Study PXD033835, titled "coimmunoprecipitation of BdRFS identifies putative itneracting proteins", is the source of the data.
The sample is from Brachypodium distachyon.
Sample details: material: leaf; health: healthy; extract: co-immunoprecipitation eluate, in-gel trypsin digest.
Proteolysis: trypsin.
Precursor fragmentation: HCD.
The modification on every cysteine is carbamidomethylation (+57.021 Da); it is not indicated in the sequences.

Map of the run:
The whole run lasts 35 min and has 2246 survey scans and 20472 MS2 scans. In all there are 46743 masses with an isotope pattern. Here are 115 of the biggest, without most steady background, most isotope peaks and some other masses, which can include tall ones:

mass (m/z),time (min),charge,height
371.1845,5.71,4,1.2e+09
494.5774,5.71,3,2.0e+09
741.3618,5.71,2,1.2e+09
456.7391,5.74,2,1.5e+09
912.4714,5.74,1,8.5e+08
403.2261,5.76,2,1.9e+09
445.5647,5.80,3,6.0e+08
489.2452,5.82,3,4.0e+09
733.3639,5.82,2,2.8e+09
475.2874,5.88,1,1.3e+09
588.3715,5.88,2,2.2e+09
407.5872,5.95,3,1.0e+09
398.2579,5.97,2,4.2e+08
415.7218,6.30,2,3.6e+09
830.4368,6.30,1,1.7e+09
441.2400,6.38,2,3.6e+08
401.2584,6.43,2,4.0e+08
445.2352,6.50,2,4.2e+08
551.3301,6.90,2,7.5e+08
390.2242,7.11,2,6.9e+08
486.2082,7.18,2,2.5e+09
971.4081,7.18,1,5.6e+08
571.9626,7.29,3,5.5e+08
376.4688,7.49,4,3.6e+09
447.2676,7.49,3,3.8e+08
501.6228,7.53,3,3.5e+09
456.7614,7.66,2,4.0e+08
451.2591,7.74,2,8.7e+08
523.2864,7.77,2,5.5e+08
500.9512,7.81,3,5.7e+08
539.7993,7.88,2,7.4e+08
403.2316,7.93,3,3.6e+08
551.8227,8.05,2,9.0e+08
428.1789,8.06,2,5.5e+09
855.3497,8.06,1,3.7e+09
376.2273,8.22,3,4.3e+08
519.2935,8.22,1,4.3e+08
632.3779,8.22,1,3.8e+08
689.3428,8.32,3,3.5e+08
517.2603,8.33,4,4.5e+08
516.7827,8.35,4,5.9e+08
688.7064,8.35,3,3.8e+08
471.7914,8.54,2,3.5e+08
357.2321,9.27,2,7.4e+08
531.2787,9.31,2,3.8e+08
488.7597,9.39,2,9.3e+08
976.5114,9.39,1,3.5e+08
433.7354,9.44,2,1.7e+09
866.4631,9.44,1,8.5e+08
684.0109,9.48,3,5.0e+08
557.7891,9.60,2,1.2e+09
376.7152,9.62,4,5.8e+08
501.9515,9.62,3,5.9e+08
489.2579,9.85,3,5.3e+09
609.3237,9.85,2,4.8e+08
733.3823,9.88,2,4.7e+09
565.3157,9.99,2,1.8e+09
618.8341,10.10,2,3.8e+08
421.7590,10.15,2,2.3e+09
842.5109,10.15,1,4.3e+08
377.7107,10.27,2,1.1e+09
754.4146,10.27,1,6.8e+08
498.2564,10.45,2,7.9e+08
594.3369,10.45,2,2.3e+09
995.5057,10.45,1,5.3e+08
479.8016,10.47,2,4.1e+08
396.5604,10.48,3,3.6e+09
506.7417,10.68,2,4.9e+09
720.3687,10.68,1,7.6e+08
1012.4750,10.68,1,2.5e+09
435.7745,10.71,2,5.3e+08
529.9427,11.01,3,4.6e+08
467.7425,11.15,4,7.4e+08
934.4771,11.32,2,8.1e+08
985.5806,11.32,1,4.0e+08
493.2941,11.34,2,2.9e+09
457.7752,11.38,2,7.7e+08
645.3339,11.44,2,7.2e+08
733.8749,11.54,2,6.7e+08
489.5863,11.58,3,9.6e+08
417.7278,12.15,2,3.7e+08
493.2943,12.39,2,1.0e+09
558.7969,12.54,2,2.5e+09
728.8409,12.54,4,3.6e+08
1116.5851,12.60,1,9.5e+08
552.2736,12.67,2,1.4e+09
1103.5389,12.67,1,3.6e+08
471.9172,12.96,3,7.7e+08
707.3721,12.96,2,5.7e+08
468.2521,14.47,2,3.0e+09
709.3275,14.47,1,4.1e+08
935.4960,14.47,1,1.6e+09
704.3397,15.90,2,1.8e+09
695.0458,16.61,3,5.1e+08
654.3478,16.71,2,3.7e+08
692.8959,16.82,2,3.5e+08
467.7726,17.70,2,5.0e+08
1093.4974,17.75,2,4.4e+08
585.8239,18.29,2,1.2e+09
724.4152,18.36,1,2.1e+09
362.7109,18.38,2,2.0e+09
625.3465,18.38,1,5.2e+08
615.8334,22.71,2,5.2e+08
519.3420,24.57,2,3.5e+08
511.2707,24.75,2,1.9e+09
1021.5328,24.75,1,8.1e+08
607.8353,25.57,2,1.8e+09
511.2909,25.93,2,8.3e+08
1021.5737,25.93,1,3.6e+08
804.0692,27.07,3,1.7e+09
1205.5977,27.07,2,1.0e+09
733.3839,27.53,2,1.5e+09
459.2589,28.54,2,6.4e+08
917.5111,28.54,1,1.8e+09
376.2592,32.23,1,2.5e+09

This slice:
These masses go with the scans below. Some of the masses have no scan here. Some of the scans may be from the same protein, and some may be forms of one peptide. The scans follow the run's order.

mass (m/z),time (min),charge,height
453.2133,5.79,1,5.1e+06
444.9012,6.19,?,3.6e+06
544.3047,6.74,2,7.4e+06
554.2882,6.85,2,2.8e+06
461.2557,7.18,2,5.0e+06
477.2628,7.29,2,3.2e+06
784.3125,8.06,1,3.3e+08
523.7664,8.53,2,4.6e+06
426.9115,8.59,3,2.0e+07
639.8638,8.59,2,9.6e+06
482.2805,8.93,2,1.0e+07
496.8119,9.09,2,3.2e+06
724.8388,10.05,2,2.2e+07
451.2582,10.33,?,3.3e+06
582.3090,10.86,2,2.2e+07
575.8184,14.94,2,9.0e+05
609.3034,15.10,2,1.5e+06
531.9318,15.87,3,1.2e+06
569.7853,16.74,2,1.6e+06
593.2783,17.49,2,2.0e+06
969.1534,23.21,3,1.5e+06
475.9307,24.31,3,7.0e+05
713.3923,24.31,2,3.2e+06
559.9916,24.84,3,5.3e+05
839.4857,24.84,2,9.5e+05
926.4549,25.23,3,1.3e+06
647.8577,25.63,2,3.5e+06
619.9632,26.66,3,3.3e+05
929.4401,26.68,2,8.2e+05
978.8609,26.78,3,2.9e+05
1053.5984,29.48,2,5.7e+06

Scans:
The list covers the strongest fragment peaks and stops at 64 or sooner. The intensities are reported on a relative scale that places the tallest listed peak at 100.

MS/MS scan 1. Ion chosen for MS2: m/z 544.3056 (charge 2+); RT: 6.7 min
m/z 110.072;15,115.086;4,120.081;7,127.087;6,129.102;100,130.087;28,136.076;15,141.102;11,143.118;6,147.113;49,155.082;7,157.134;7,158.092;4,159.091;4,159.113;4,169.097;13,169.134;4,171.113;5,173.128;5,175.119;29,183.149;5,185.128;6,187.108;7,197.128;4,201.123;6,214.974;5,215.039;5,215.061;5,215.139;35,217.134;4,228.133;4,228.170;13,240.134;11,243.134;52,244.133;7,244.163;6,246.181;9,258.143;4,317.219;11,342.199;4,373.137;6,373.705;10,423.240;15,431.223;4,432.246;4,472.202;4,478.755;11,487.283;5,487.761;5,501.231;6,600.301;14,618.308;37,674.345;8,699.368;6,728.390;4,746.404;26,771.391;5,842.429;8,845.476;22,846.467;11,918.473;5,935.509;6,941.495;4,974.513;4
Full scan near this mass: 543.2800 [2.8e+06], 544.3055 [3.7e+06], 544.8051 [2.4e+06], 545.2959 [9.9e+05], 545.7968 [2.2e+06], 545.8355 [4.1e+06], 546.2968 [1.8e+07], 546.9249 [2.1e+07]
Assignment: LEVKGEDAVK - very strong, 99%
Protein: Cysteine synthase (LOC100835065, I1IVG1)
Assigned peaks:
ion	m/z
y1-H2O	129.102
b2	243.134
y1	147.113
y6	618.308
a2	215.139
y1-NH3	130.087
y7	746.404
y8	845.476
y8(2+)	423.240
y6-H2O	600.301
y2-H2O	228.170
y3	317.219
y9-H2O(2+)	478.755
y7(2+)	373.705
y2	246.181
b8	842.429
internal GEDA	373.137
internal AV-CO	143.118
b7	771.391
y9(2+)	487.761
internal AV	171.113
y4	432.246
y9	974.513
b9	941.495
b3	342.199
y7-H2O	728.390

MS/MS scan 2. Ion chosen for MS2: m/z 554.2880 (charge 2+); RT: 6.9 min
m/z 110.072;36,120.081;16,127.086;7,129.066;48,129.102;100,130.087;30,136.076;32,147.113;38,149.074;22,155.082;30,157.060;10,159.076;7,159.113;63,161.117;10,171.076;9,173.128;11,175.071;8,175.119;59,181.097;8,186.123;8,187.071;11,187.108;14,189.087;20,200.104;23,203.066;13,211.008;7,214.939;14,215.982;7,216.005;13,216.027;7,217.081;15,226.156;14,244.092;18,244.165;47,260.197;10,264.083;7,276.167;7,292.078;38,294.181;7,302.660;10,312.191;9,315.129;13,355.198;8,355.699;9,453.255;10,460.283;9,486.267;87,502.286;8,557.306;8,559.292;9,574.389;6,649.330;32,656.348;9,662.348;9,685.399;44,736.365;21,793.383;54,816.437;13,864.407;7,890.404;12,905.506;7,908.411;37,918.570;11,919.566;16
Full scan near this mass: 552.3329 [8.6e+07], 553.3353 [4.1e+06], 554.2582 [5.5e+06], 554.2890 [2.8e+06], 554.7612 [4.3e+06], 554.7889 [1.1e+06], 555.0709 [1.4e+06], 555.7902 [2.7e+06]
Assignment: SDSGFKIEPK - weak, 45%; else other - weak, 55%
Protein: methionine S-methyltransferase (LOC100836641, A0A0Q3IQI1), if the peptide is right
Assigned peaks:
ion	m/z
y1-H2O	129.102
y2	244.165
y1	147.113
y1-NH3	130.087
imm. F	120.081
y2-H2O	226.156
b2	203.066
y8(2+)	453.255
a2	175.071
y3-H2O	355.198
b8	864.407
y8	905.506

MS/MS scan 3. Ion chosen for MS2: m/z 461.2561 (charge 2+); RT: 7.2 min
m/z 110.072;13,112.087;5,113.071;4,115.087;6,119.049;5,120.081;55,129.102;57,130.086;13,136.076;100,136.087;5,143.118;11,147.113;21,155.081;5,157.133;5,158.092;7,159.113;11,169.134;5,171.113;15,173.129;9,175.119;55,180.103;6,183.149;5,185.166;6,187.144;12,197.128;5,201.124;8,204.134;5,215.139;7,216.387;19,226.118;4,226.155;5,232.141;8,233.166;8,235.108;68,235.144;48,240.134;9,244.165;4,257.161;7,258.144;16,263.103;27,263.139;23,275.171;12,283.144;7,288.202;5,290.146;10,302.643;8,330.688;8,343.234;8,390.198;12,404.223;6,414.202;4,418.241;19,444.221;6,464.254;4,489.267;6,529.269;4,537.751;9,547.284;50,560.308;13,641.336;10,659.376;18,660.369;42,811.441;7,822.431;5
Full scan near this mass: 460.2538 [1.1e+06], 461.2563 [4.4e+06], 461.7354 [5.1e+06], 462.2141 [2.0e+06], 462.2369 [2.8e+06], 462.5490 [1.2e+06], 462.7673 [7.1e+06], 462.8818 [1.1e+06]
Assignment: VYVAVDQK - very strong, 99%
Protein: Eukaryotic translation initiation factor 3 subunit G (LOC100845086, I1IDB7)
Assigned peaks:
ion	m/z
imm. Y	136.076
y1-H2O	129.102
a2	235.144
b2	263.139
y1	147.113
y6	659.376
y2-NH3	258.144
y1-NH3	130.086
y5	560.308
y2	275.171
y3	390.198
y2-H2O	257.161
y4	489.267
y7	822.431

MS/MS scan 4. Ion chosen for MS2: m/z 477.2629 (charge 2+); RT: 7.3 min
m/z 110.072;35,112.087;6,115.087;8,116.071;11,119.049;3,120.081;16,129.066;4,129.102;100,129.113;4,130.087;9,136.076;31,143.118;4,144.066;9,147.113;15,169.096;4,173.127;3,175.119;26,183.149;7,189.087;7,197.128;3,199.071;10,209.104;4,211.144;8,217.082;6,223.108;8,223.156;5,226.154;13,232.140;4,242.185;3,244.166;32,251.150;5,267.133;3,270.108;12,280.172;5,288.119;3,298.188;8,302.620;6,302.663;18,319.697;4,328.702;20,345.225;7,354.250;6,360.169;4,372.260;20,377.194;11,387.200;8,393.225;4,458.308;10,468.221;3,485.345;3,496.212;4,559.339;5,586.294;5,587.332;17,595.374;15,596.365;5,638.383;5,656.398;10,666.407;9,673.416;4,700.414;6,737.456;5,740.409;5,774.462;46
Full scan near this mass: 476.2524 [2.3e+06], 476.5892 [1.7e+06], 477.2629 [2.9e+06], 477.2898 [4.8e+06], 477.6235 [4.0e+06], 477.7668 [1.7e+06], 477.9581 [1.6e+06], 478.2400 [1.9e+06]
Assignment: DTAAHLIGR - very strong, 99%
Protein: Cysteine synthase (LOC100835065, I1IVG1)
Assigned peaks:
ion	m/z
imm. H	110.072
y1	175.119
y5	595.374
b3-H2O	270.108
b2-H2O	199.071
y4	458.308
y6	666.407
y5(2+)	298.188
y3	345.225
a2	189.087
b2	217.082
imm. R-NH3	112.087
imm. R	129.113
internal AAHL	393.225
y2	232.140
b5	496.212
b3	288.119
a5	468.221

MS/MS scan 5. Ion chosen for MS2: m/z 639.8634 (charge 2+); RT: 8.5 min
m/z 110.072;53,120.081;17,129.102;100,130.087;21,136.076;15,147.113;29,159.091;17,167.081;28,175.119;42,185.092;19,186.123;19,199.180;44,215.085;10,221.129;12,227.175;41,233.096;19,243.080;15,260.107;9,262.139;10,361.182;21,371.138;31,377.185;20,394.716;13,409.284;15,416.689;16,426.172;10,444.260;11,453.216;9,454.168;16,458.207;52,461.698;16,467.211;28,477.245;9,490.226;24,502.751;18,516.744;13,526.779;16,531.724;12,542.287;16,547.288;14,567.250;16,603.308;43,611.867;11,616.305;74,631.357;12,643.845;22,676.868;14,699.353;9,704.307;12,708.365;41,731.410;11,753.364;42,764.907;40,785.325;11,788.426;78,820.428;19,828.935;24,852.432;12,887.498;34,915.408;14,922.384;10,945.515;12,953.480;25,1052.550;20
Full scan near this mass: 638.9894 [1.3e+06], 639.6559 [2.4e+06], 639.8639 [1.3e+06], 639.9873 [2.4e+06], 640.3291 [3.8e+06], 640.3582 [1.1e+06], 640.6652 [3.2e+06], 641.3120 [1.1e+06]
Assignment: LIVTVHPSAGER - very strong, 99%
Protein: Cysteine synthase (LOC100835065, I1IVG1)
Assigned peaks:
ion	m/z
y6	616.305
imm. H	110.072
a2	199.180
y1	175.119
y7	753.364
b2	227.175
y9	953.480
y3	361.182
y7(2+)	377.185
y10	1052.550
y10(2+)	526.779
b4-H2O	409.284
y8	852.432
y9(2+)	477.245

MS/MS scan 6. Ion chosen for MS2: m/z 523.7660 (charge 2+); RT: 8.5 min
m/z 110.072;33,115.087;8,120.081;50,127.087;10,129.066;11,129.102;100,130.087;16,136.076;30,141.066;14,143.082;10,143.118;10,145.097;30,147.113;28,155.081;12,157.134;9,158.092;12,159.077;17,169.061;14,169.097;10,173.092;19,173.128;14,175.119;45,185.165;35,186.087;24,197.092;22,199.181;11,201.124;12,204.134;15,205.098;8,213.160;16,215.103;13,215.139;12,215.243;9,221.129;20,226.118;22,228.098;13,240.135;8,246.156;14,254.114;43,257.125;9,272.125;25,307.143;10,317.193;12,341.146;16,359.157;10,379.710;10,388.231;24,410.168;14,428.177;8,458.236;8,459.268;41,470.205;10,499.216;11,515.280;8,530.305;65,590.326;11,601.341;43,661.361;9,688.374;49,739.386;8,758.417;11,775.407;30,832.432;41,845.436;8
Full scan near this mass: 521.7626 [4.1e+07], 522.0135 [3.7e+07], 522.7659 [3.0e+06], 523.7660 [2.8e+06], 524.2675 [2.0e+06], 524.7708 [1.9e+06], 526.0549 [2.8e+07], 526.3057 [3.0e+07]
Assignment: [+42.0106]-ATGSSAAAAAAR - very strong, 99%
Protein: Uncharacterized protein (LOC100843420, I1IXZ5)
Assigned peaks:
ion	m/z
y6	530.305
y8	688.374
y1	175.119
b3-H2O	254.114
y7	601.341
y5	459.268
y10	832.432
y9	775.407
b3	272.125
y4	388.231
b2-H2O	197.092
internal TG	159.077
b4-H2O	341.146
internal TG-H2O	141.066
y2	246.156
b2	215.103
y3	317.193
y1-NH3	158.092
b6-H2O	499.216
internal AA	143.082
b4	359.157
y11-H2O(2+)	458.236
internal AA-CO	115.087
b5-H2O	428.177

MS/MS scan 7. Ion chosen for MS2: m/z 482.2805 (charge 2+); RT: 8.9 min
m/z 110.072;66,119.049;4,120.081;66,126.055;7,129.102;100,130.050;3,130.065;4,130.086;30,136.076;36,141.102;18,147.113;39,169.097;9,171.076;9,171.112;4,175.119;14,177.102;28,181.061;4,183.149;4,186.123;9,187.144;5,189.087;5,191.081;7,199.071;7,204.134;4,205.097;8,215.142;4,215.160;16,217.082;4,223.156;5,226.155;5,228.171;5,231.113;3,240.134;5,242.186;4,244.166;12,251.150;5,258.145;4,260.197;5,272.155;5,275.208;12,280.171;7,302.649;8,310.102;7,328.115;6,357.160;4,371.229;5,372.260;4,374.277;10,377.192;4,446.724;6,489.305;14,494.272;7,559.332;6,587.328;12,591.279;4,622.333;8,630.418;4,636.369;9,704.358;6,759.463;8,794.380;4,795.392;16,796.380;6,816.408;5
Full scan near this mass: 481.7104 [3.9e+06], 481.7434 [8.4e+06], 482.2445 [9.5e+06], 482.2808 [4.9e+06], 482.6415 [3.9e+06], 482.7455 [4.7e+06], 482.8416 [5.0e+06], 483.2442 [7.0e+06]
Assignment: FGKEEILK - very weak, 35%; else other - moderate, 65%
Protein: Elongator complex protein 1 (LOC100835917, I1GTG1), if the peptide is right
Assigned peaks:
ion	m/z
y1-H2O	129.102
imm. F	120.081
y1	147.113
y1-NH3	130.086
a2	177.102
y6	759.463
b2	205.097
b6	704.358
y2	260.197
y6-H2O(2+)	371.229
y2-H2O	242.186
b5	591.279

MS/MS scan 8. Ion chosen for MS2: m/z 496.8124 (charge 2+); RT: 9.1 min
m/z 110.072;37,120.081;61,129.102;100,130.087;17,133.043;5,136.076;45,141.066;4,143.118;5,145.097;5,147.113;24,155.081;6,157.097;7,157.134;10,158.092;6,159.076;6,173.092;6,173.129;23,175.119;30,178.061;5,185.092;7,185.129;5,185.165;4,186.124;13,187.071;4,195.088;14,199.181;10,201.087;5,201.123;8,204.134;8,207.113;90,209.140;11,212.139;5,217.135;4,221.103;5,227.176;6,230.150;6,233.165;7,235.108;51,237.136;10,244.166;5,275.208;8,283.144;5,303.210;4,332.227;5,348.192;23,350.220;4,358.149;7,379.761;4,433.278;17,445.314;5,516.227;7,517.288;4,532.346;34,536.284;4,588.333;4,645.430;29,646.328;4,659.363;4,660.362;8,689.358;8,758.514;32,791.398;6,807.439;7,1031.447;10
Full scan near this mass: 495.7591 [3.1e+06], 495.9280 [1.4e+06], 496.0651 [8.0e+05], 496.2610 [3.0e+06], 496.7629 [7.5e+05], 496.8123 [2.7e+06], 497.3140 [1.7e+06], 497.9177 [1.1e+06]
Assignment: SFLIVGTKK - very strong, 99%
Protein: Small ribosomal subunit protein uS2c (rps2, B3TN44)
Assigned peaks:
ion	m/z
y1-H2O	129.102
a2	207.113
imm. F	120.081
b2	235.108
y5	532.346
y7	758.514
y6	645.430
y1	147.113
b3	348.192
y1-NH3	130.087
y4	433.278
internal LI-CO	199.181
y2	275.208
internal VG	157.097
internal LI	227.176
internal GT	159.076
internal TK	230.150
internal TK-H2O	212.139
internal GT-H2O	141.066
y7(2+)	379.761

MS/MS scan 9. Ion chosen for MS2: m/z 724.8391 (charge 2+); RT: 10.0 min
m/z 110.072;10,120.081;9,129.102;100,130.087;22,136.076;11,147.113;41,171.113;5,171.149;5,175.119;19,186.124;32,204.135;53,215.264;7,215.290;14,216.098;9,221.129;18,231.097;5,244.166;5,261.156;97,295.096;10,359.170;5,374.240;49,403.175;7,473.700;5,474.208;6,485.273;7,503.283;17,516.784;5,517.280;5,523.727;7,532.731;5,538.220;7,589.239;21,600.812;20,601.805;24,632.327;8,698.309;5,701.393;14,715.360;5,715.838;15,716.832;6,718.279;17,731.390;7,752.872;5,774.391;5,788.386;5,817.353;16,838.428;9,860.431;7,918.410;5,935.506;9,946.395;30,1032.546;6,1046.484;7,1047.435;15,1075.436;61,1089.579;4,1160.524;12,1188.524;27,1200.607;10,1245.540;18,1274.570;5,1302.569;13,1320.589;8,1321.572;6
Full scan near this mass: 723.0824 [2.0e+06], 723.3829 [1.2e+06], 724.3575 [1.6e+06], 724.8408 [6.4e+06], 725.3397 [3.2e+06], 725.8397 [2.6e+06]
Assignment: KEDTN[+0.9840]EEQLWR - weak, 45%; else other - weak, 55%
Protein: S1 motif domain-containing protein (LOC100821290, I1HUB2), if the peptide is right
Assigned peaks:
ion	m/z
b5	589.239
y1	175.119
b6	718.279
p-H2O(2+)	715.838
y10-H2O	1302.569
y10	1320.589
y6	860.431
y5	731.390
b10	1274.570

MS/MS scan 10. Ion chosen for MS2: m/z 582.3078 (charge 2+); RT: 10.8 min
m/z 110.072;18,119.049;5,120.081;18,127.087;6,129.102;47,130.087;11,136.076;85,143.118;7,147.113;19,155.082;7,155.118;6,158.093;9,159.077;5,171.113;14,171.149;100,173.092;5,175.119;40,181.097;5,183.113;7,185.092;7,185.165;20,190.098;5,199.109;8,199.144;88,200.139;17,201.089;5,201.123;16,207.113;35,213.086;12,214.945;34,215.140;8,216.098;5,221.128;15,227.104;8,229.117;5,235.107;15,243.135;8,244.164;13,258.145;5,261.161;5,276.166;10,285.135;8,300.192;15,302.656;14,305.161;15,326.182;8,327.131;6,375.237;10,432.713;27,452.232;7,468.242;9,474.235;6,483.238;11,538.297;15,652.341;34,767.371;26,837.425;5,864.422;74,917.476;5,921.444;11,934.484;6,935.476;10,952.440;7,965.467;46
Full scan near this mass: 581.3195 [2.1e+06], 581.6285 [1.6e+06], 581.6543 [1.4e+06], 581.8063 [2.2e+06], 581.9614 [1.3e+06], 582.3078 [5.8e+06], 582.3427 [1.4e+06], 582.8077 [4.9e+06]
Assignment: VVTPDNYVTR - very strong, 99%
Protein: peptidylprolyl isomerase (BRADI_1g27191v3, A0A0Q3KYC8)
Assigned peaks:
ion	m/z
a2	171.149
b2	199.144
imm. Y	136.076
y7	864.422
y8	965.467
y1	175.119
y5	652.341
y7(2+)	432.713
y6	767.371
internal VT	201.123
y4	538.297
b3	300.192
internal TP-CO	171.113
internal PD	213.086
y8(2+)	483.238
y2	276.166
y3	375.237
y1-NH3	158.093
internal TP	199.109
internal PD-CO	185.092
internal VT-H2O	183.113
internal PDN	327.131
y8-H2O(2+)	474.235
internal TP-H2O	181.097

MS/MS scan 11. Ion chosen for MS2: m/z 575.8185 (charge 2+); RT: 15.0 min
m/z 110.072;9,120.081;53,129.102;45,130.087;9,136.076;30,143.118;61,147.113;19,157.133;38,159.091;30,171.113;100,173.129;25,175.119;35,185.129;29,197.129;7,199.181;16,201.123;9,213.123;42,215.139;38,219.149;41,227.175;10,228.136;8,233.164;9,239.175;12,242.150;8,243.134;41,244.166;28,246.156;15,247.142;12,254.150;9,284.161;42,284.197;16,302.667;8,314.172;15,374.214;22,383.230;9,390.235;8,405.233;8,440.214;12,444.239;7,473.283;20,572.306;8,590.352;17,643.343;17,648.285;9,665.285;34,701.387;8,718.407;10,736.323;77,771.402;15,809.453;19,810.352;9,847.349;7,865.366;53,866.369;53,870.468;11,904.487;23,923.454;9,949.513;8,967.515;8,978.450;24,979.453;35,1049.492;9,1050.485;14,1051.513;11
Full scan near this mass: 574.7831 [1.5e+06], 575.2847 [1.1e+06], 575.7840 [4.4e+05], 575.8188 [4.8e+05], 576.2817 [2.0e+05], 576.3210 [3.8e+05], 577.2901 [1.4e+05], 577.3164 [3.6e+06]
Assignment: VFWQSIKDK - moderate, 80%; else other - very weak, 20%
Protein: Isocitrate dehydrogenase [NADP] (LOC100837485, A0A2K2DDZ4), if the peptide is right
Assigned peaks:
ion	m/z
imm. F	120.081
y1-H2O	129.102
a2	219.149
imm. W	159.091
y7	904.487
y1	147.113
y5	590.352
b2	247.142
y6	718.407
y1-NH3	130.087
y6-NH3	701.387
a3	405.233
y3	390.235
y7-NH3(2+)	444.239

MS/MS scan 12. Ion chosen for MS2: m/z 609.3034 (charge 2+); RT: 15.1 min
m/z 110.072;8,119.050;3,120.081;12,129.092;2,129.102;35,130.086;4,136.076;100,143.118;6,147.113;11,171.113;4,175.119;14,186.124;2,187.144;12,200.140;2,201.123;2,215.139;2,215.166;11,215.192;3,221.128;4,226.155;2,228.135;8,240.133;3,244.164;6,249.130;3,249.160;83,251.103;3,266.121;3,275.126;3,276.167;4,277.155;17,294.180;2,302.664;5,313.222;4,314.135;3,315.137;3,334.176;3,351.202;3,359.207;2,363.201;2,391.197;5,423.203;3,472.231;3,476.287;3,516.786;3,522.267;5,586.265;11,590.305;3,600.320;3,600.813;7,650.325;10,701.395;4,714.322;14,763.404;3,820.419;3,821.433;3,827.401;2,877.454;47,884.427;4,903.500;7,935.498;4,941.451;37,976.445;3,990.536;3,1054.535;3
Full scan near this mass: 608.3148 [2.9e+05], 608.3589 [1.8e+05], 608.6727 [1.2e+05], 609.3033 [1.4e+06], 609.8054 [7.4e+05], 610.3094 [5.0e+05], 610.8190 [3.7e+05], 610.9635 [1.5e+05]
Assignment: YLGGIQYM[+15.9949]TR - very strong, 99%
Protein: Small ribosomal subunit protein uS2c (rps2, B3TN44)
Assigned peaks:
ion	m/z
imm. Y	136.076
a2	249.160
y8-CH4SO	877.454
y8	941.451
b2	277.155
y1	175.119
y5	714.322
y4	586.265
y5-CH4SO	650.325
internal LGG	228.135
internal LG-CO	143.118
b4	391.197
y4-CH4SO	522.267
internal LG	171.113
y2	276.167
y7	884.427
b3	334.176
y9-CH4SO	990.536
y6-CH4SO	763.404
y3	423.203
y9	1054.535
a4	363.201
y6	827.401

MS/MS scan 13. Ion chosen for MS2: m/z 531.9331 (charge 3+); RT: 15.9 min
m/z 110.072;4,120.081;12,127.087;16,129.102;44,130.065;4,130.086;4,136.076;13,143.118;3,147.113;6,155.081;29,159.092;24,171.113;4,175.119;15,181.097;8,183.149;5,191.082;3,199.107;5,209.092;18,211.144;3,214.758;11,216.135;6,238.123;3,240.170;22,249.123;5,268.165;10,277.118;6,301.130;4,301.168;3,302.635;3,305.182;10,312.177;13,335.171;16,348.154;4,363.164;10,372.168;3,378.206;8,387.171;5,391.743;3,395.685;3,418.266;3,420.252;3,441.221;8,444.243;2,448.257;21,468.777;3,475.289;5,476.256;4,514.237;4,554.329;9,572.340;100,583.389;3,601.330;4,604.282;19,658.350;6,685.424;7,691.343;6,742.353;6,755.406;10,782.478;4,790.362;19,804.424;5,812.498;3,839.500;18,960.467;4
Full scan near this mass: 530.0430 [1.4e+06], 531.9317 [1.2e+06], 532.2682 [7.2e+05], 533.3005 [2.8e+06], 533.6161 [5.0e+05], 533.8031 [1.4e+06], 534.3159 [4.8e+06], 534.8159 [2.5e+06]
Assignment: SKFEAAGIWYEHR - very strong, 98%
Protein: Isocitrate dehydrogenase [NADP] (LOC100837485, A0A2K2DDZ4)
Assigned peaks:
ion	m/z
imm. W	159.092
y4	604.282
y5	790.362
y1	175.119
imm. Y	136.076
y2	312.177
imm. F	120.081
y3	441.221
b2	216.135
b7	691.343
y5-NH3(2+)	387.171
b2-NH3	199.107
b8	804.424
imm. H	110.072
y7	960.467
internal FEA	348.154
y5(2+)	395.685

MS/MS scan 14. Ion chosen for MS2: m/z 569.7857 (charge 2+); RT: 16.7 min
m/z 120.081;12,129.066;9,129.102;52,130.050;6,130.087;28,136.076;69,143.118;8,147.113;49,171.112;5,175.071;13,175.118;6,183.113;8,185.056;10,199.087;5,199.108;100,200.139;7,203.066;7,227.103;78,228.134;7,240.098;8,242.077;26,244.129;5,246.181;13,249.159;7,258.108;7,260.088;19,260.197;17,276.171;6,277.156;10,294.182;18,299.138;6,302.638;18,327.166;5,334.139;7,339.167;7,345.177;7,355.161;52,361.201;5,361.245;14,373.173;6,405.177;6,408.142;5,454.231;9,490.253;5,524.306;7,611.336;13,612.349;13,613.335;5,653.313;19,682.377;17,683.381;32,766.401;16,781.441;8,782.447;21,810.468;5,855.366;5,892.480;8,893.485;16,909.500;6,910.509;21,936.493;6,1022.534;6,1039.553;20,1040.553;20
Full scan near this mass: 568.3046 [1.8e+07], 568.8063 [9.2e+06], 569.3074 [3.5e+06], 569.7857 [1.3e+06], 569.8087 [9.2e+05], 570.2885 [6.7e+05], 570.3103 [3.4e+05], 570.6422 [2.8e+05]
Assignment: DSGLIYEDVK - very strong, 99%
Protein: peptidylprolyl isomerase (BRADI_1g27191v3, A0A0Q3KYC8)
Assigned peaks:
ion	m/z
imm. Y	136.076
y1-H2O	129.102
b4-H2O	355.161
y1	147.113
y1-NH3	130.087
b3-H2O	242.077
y5	653.313
b3	260.088
y6	766.401
a2	175.071
y2	246.181
b2-H2O	185.056
a4	345.177
b2	203.066
y8	936.493
b4	373.173
y5(2+)	327.166
internal YED	408.142
y4	490.253
y3	361.201

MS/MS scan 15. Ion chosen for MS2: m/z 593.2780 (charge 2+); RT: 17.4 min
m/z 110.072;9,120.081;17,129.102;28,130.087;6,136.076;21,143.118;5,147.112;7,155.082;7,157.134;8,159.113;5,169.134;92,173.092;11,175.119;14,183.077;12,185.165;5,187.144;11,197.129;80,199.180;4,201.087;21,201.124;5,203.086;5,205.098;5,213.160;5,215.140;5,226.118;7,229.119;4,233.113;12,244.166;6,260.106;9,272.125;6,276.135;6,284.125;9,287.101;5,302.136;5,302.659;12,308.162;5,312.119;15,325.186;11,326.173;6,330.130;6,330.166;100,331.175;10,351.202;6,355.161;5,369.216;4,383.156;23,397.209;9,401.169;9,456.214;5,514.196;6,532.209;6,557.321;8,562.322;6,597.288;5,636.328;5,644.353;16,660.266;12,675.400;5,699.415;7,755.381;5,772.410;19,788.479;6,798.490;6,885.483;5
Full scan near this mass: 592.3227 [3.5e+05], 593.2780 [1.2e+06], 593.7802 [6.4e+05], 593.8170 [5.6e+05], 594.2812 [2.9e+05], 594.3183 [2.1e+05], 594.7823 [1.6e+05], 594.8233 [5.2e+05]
Assignment: EAEAMQPVPVD - very strong, 99%
Protein: Cysteine synthase (LOC100835065, I1IVG1)
Assigned peaks:
ion	m/z
y3	330.166
b4-H2O	383.156
b2	201.087
b3-H2O	312.119
y2	233.113
b6	660.266
b2-H2O	183.077
a2	173.092
internal QPV	325.186
b4	401.169
b5	532.209
b5-H2O	514.196
b3	330.130
internal AEA	272.125
a3	302.136

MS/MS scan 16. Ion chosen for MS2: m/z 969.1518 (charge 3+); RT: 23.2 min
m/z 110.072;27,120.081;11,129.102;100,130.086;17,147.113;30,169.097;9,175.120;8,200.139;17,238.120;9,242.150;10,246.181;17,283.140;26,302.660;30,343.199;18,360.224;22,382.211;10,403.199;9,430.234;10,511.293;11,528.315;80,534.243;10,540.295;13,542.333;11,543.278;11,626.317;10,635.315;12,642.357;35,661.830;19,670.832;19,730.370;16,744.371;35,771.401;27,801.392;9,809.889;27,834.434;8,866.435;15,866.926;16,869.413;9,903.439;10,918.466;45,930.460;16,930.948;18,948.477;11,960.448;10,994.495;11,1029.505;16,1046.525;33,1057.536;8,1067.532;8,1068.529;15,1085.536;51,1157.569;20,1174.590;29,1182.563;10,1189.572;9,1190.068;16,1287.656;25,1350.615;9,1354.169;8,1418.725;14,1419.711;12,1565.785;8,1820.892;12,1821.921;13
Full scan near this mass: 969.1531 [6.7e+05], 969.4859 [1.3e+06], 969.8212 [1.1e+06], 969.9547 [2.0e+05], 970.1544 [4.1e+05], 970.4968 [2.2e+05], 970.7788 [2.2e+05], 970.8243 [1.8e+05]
Assignment: KATQLYENHPSAFMLQQFENPANVK - very strong, 99%
Protein: Cysteine synthase (LOC100835065, I1IVG1)
Assigned peaks:
ion	m/z
y1-H2O	129.102
y5	528.315
b9	1085.536
y8	918.466
b13(2+)	744.371
y6	642.357
y9	1046.525
y1	147.113
y10	1174.590
y7	771.401
b14(2+)	809.889
imm. H	110.072
internal NPA	283.140
y11	1287.656
y3	360.224
y10-NH3	1157.569
b12(2+)	670.832
b12-H2O(2+)	661.830
y3-NH3	343.199
b2	200.139
y2	246.181
y1-NH3	130.086
b20(2+) isotope	1190.068
y9-NH3	1029.505
b16(2+)	930.460
b15(2+)	866.435
b9-NH3	1068.529
y12	1418.725
b11(2+)	635.315
y16	1820.892
b5	542.333
imm. F	120.081
b8	948.477
b9(2+)	543.278
b17(2+)	994.495
y5-NH3	511.293
internal PANV	382.211
y20(2+)	1182.563
internal QL	242.150
b11-H2O(2+)	626.317
b20(2+)	1189.572
internal PSAF	403.199
internal PA	169.097
y13	1565.785
b7	834.434
b9-H2O	1067.532

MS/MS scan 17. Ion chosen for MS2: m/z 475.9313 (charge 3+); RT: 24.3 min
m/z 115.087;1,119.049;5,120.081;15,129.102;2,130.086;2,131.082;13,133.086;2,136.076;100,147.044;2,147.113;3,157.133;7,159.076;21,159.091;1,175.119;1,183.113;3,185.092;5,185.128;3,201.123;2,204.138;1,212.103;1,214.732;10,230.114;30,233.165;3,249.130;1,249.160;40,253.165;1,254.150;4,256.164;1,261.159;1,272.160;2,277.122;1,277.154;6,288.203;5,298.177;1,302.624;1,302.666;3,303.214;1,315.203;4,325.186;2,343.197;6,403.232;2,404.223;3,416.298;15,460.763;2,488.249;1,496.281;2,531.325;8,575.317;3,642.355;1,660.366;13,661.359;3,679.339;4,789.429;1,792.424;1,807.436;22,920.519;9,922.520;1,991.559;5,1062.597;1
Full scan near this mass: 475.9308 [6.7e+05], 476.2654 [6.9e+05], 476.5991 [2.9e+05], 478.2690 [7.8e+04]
Assignment: YLSAALFEDLRK - very strong, 99%
Protein: Cysteine synthase (LOC100835065, I1IVG1)
Assigned peaks:
ion	m/z
imm. Y	136.076
a2	249.160
internal SAA	230.114
y6	807.436
internal SA	159.076
y3	416.298
imm. F	120.081
internal SA-CO	131.082
y5	660.366
y7	920.519
y4	531.325
internal AL-CO	157.133
b2	277.154
internal LSAA	343.197
y8	991.559
internal LSA-H2O	254.150
internal AL	185.128
y10(2+)	575.317
internal LF-CO	233.165
y1	147.113
y6(2+)	404.223
internal LS-H2O	183.113
y7(2+)	460.763
y1-H2O	129.102
y1-NH3	130.086
internal LS	201.123
y8(2+)	496.281
internal AALF	403.232
internal LSA	272.160
internal LF	261.159
y2	303.214
y5-H2O	642.355
internal AAL	256.164
y6-H2O	789.429
internal SAA-H2O	212.103
b5-H2O	488.249
y9	1062.597

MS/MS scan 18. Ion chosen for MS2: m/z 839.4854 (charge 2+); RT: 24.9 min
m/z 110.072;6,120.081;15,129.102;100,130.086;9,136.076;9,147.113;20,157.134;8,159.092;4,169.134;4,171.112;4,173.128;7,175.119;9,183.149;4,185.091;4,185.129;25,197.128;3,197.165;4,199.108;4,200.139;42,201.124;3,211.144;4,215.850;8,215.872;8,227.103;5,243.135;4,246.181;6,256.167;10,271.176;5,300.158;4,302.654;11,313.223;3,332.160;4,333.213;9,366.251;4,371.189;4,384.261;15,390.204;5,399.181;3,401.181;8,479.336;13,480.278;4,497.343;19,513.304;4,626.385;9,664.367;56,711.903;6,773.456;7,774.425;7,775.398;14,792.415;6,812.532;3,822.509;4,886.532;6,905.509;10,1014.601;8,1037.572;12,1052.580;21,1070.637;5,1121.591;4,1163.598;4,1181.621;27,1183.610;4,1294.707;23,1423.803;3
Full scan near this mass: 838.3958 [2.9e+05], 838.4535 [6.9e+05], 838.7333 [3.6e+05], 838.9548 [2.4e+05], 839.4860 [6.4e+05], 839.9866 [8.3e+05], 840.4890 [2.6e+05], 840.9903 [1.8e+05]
Assignment: IAAKLEFLQPSFSVK - very strong, 99%
Protein: Cysteine synthase (LOC100835065, I1IVG1)
Assigned peaks:
ion	m/z
y1-H2O	129.102
y6	664.367
internal AK	200.139
y10	1181.621
b2	185.129
y11	1294.707
y9	1052.580
y1	147.113
b5	497.343
imm. F	120.081
b4	384.261
y7-NH3	775.398
b5-H2O	479.336
b3	256.167
y8	905.509
b6	626.385
y1-NH3	130.086
y3	333.213
b9	1014.601
a2	157.134
b7	773.456
y2	246.181
b8	886.532
y12(2+)	711.903
internal LEF	390.204
internal AAK	271.176
internal PS	185.091
internal PSF	332.160
internal LE	243.135
b4-H2O	366.251
y4	480.278
y10-H2O	1163.598
internal AKL	313.223

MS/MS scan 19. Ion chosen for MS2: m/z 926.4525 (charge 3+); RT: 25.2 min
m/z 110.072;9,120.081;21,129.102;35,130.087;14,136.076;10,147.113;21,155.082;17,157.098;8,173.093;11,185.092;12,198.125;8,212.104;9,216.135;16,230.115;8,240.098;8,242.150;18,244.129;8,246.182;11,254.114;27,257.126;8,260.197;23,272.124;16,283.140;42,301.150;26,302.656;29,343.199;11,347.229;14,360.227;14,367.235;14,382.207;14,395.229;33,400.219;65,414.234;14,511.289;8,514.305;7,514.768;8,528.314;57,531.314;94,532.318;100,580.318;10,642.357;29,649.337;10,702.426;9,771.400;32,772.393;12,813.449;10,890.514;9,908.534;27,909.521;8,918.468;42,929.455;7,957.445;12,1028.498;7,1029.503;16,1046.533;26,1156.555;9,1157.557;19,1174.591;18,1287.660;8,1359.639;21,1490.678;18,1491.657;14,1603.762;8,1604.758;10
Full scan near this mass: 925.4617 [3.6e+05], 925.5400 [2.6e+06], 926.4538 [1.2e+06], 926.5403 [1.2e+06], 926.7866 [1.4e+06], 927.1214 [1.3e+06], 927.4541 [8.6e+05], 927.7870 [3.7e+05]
Compared with scan 16, this peptide measures about 128.10 Da lighter. Recurring here: that scan's y3, y5, y6, y7, y8, y9, y10 and y11. Moved by the same mass: scan 16's b5 to 414.234 (b4 here), b9 to 957.445 (b8 here).
Assignment: ATQLYENHPSAFMLQQFENPANVK - very strong, 99%
Protein: Cysteine synthase (LOC100835065, I1IVG1)
Assigned peaks:
ion	m/z
y5	528.314
y8	918.468
b3-H2O	283.140
y1-H2O	129.102
y7	771.400
y6	642.357
y9	1046.533
b3	301.150
b12	1359.639
imm. F	120.081
y1	147.113
y10-NH3	1157.557
b13	1490.678
y10	1174.591
internal QL	242.150
b2-H2O	155.082
y4(2+)	216.135
y9-NH3	1029.503
y3	360.227
internal PANV	382.207
b4	414.234
y1-NH3	130.087
b8	957.445
internal PS	185.092
b2	173.093
y2	246.182
y3-NH3	343.199
imm. Y	136.076
b14 isotope	1604.758
imm. H	110.072
internal NP	212.104
internal PS-CO	157.098
internal QQ	257.126
internal TQ	230.115
y5-NH3	511.289
y11	1287.660
b14	1603.762
y9-H2O(2+)	514.768
a8	929.455

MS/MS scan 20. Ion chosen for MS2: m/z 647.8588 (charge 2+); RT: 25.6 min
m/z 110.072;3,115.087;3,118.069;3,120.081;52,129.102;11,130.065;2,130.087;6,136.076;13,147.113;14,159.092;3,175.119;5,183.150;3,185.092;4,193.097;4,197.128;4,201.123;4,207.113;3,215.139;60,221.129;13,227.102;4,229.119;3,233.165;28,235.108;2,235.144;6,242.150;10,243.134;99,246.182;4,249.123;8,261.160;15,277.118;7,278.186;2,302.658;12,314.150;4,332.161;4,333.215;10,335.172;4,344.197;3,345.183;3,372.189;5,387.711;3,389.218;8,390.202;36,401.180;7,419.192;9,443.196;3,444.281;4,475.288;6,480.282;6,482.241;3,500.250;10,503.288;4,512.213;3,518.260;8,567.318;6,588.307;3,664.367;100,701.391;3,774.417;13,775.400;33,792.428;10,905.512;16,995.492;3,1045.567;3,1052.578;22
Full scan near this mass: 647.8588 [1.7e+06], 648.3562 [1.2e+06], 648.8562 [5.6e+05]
Compared with scan 18, the neutral mass is about 383.25 Da lighter. Shared peaks include that scan's y1, y2, y3, y4, y6, y8 and y9. Shifted by that mass: that scan's b6 to 243.134 (b2 here), b7 to 390.202 (b3 here), b8 to 503.288 (b4 here).
Assignment: LEFLQPSFSVK - very strong, 99%
Protein: Cysteine synthase (LOC100835065, I1IVG1)
Assigned peaks:
ion	m/z
y6	664.367
b2	243.134
a2	215.139
imm. F	120.081
b3	390.202
y7-NH3	775.400
internal FL-CO	233.165
y9	1052.578
y8	905.512
internal FL	261.160
y1	147.113
y7-H2O	774.417
y1-H2O	129.102
internal LQ	242.150
y7	792.428
y3	333.215
internal PSFS	419.192
internal FLQ	389.218
internal EF-CO	249.123
internal EFLQ	518.260
internal EF	277.118
y1-NH3	130.087
y4	480.282
y5	567.318
a4	475.288
b3-H2O	372.189
b4	503.288
y2	246.182
internal PSF-H2O	314.150
internal PSF	332.161
internal PS	185.092
y7-H2O(2+)	387.711
internal SF-CO	207.113
internal SF	235.108

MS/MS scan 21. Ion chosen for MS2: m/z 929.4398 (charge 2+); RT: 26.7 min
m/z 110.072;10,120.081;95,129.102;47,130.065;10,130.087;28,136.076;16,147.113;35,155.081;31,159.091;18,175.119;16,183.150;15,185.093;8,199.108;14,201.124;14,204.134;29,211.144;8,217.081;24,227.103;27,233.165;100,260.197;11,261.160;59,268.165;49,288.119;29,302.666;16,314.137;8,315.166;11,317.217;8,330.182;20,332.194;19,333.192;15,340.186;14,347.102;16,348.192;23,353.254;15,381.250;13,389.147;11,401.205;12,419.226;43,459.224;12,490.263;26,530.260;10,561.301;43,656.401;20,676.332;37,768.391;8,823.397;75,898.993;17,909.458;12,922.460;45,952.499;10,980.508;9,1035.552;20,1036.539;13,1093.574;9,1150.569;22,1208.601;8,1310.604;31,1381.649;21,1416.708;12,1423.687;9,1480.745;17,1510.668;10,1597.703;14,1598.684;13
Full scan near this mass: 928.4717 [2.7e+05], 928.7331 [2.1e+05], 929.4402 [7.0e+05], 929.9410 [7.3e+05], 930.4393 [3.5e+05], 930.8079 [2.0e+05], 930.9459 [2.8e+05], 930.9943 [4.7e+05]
Assignment: FLSEACDLVFDAASQGK - very strong, 99%
Protein: Small ribosomal subunit protein uS2c (rps2, B3TN44)
Assigned peaks:
ion	m/z
a2	233.165
imm. F	120.081
y8	823.397
b2	261.160
y1-H2O	129.102
y9	922.460
y6	561.301
y4	419.226
y7	676.332
y1	147.113
y12	1310.604
y2	204.134
internal SEA	288.119
y1-NH3	130.087
y5	490.263
internal SE	217.081
b3	348.192
y11	1150.569
y13	1381.649
y10	1035.552
b3-H2O	330.182
y3	332.194
internal ACD	347.102
internal LS	201.124
y15	1597.703
internal LSEA	401.205
b4-H2O	459.224
internal CDL	389.147
y3-NH3	315.166
b5-H2O	530.260
y14	1510.668

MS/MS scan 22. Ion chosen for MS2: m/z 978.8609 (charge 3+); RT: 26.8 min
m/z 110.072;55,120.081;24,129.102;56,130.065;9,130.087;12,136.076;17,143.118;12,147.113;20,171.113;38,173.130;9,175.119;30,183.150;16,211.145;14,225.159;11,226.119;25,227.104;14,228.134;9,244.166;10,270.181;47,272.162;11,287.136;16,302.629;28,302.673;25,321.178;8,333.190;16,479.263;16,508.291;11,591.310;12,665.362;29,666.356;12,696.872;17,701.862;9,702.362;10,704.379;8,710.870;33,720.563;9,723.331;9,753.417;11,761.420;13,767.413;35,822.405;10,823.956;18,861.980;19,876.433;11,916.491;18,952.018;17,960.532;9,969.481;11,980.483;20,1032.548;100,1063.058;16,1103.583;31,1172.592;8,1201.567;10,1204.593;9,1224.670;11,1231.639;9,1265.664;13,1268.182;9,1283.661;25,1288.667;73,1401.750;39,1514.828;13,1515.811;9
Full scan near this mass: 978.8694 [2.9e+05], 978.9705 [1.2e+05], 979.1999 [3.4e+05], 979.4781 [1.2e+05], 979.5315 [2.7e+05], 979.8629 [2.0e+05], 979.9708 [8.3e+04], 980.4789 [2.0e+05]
Assignment: VAVVGGSHGGFLTTHLIGQAPETFVAAAAR - strong, 90%
Protein: acylaminoacyl-peptidase (LOC100824207, A0A0Q3LWL4)
Assigned peaks:
ion	m/z
y10	1032.548
y13	1288.667
imm. H	110.072
b3	270.181
y14	1401.750
b2	171.113
b16(2+)	767.413
b15(2+)	710.870
y11	1103.583
y1	175.119
imm. F	120.081
b17(2+)	823.956
b19(2+)	916.491
b20(2+)	952.018
internal PE	227.104
b14-H2O	1265.664
y15	1514.828
a2	143.118
b15-H2O(2+) isotope	702.362
y12	1231.639
b15-H2O(2+)	701.862
b16-H2O	1515.811

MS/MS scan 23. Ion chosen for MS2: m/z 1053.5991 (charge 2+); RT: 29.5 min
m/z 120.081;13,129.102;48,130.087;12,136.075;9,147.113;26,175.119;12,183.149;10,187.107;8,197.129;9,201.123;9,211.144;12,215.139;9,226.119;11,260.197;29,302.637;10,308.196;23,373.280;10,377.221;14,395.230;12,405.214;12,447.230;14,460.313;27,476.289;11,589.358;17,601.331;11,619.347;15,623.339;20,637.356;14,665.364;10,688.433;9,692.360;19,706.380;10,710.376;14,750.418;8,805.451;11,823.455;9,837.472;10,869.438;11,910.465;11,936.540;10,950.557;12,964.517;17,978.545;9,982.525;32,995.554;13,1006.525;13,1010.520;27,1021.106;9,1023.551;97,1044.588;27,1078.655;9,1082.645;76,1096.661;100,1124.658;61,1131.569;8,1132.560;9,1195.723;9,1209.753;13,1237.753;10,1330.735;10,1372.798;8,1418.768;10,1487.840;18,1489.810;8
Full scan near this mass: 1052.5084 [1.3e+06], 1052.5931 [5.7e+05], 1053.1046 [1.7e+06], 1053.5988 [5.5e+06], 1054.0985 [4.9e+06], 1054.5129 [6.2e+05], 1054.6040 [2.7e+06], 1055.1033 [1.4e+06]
Assignment: no peptide assigned

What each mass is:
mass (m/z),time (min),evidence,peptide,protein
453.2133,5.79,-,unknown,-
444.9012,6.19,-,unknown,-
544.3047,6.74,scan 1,LEVKGEDAVK,Cysteine synthase (I1IVG1)
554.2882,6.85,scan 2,SDSGFKIEPK (only a guess),"methionine S-methyltransferase (A0A0Q3IQI1), if the peptide is right"
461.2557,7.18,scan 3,VYVAVDQK,Eukaryotic translation initiation factor 3 subunit G (I1IDB7)
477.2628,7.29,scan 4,DTAAHLIGR,Cysteine synthase (I1IVG1)
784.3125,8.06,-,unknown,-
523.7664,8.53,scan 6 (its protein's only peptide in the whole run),[+42.0106]-ATGSSAAAAAAR,Uncharacterized protein (I1IXZ5) (rests on one peptide)
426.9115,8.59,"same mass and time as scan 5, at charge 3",LIVTVHPSAGER,Cysteine synthase (I1IVG1)
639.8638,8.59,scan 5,LIVTVHPSAGER,Cysteine synthase (I1IVG1)
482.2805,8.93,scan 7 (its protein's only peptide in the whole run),FGKEEILK (only a guess),"Elongator complex protein 1 (I1GTG1), if the peptide is right (rests on one peptide)"
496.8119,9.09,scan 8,SFLIVGTKK,rps2
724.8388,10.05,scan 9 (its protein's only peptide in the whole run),KEDTN[+0.9840]EEQLWR (only a guess),"S1 motif domain-containing protein (I1HUB2), if the peptide is right (rests on one peptide)"
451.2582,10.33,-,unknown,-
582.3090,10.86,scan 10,VVTPDNYVTR,peptidylprolyl isomerase (A0A0Q3KYC8)
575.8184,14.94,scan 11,VFWQSIKDK (uncertain),"Isocitrate dehydrogenase [NADP] (A0A2K2DDZ4), if the peptide is right"
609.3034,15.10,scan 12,YLGGIQYM[+15.9949]TR,rps2
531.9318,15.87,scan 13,SKFEAAGIWYEHR,Isocitrate dehydrogenase [NADP] (A0A2K2DDZ4)
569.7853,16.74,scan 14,DSGLIYEDVK,peptidylprolyl isomerase (A0A0Q3KYC8)
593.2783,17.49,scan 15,EAEAMQPVPVD,Cysteine synthase (I1IVG1)
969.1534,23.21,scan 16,KATQLYENHPSAFMLQQFENPANVK,Cysteine synthase (I1IVG1)
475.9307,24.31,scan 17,YLSAALFEDLRK,Cysteine synthase (I1IVG1)
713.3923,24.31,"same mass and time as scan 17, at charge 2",YLSAALFEDLRK,Cysteine synthase (I1IVG1)
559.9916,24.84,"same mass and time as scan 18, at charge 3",IAAKLEFLQPSFSVK,Cysteine synthase (I1IVG1)
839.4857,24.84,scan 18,IAAKLEFLQPSFSVK,Cysteine synthase (I1IVG1)
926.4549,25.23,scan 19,ATQLYENHPSAFMLQQFENPANVK,Cysteine synthase (I1IVG1)
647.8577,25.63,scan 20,LEFLQPSFSVK,Cysteine synthase (I1IVG1)
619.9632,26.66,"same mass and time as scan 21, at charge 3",FLSEACDLVFDAASQGK,rps2
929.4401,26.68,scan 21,FLSEACDLVFDAASQGK,rps2
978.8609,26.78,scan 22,VAVVGGSHGGFLTTHLIGQAPETFVAAAAR,acylaminoacyl-peptidase (A0A0Q3LWL4)
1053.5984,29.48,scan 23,unknown,-

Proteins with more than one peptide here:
- Scans 1, 4, 5, 15, 16, 17, 18, 19 and 20: 9 peptides of Cysteine synthase (LOC100835065, I1IVG1). These scans cover residues 61-69, 86-100, 185-209, 298-307 and 344-378 of its 378 residues.
- Scans 8, 12 and 21: 3 peptides of Small ribosomal subunit protein uS2c (rps2, B3TN44). These scans cover residues 53-78 and 151-160 of its 236 residues.
- Scans 10 and 14: 2 peptides of peptidylprolyl isomerase (BRADI_1g27191v3, A0A0Q3KYC8). These scans cover residues 185-204 of its 330 residues.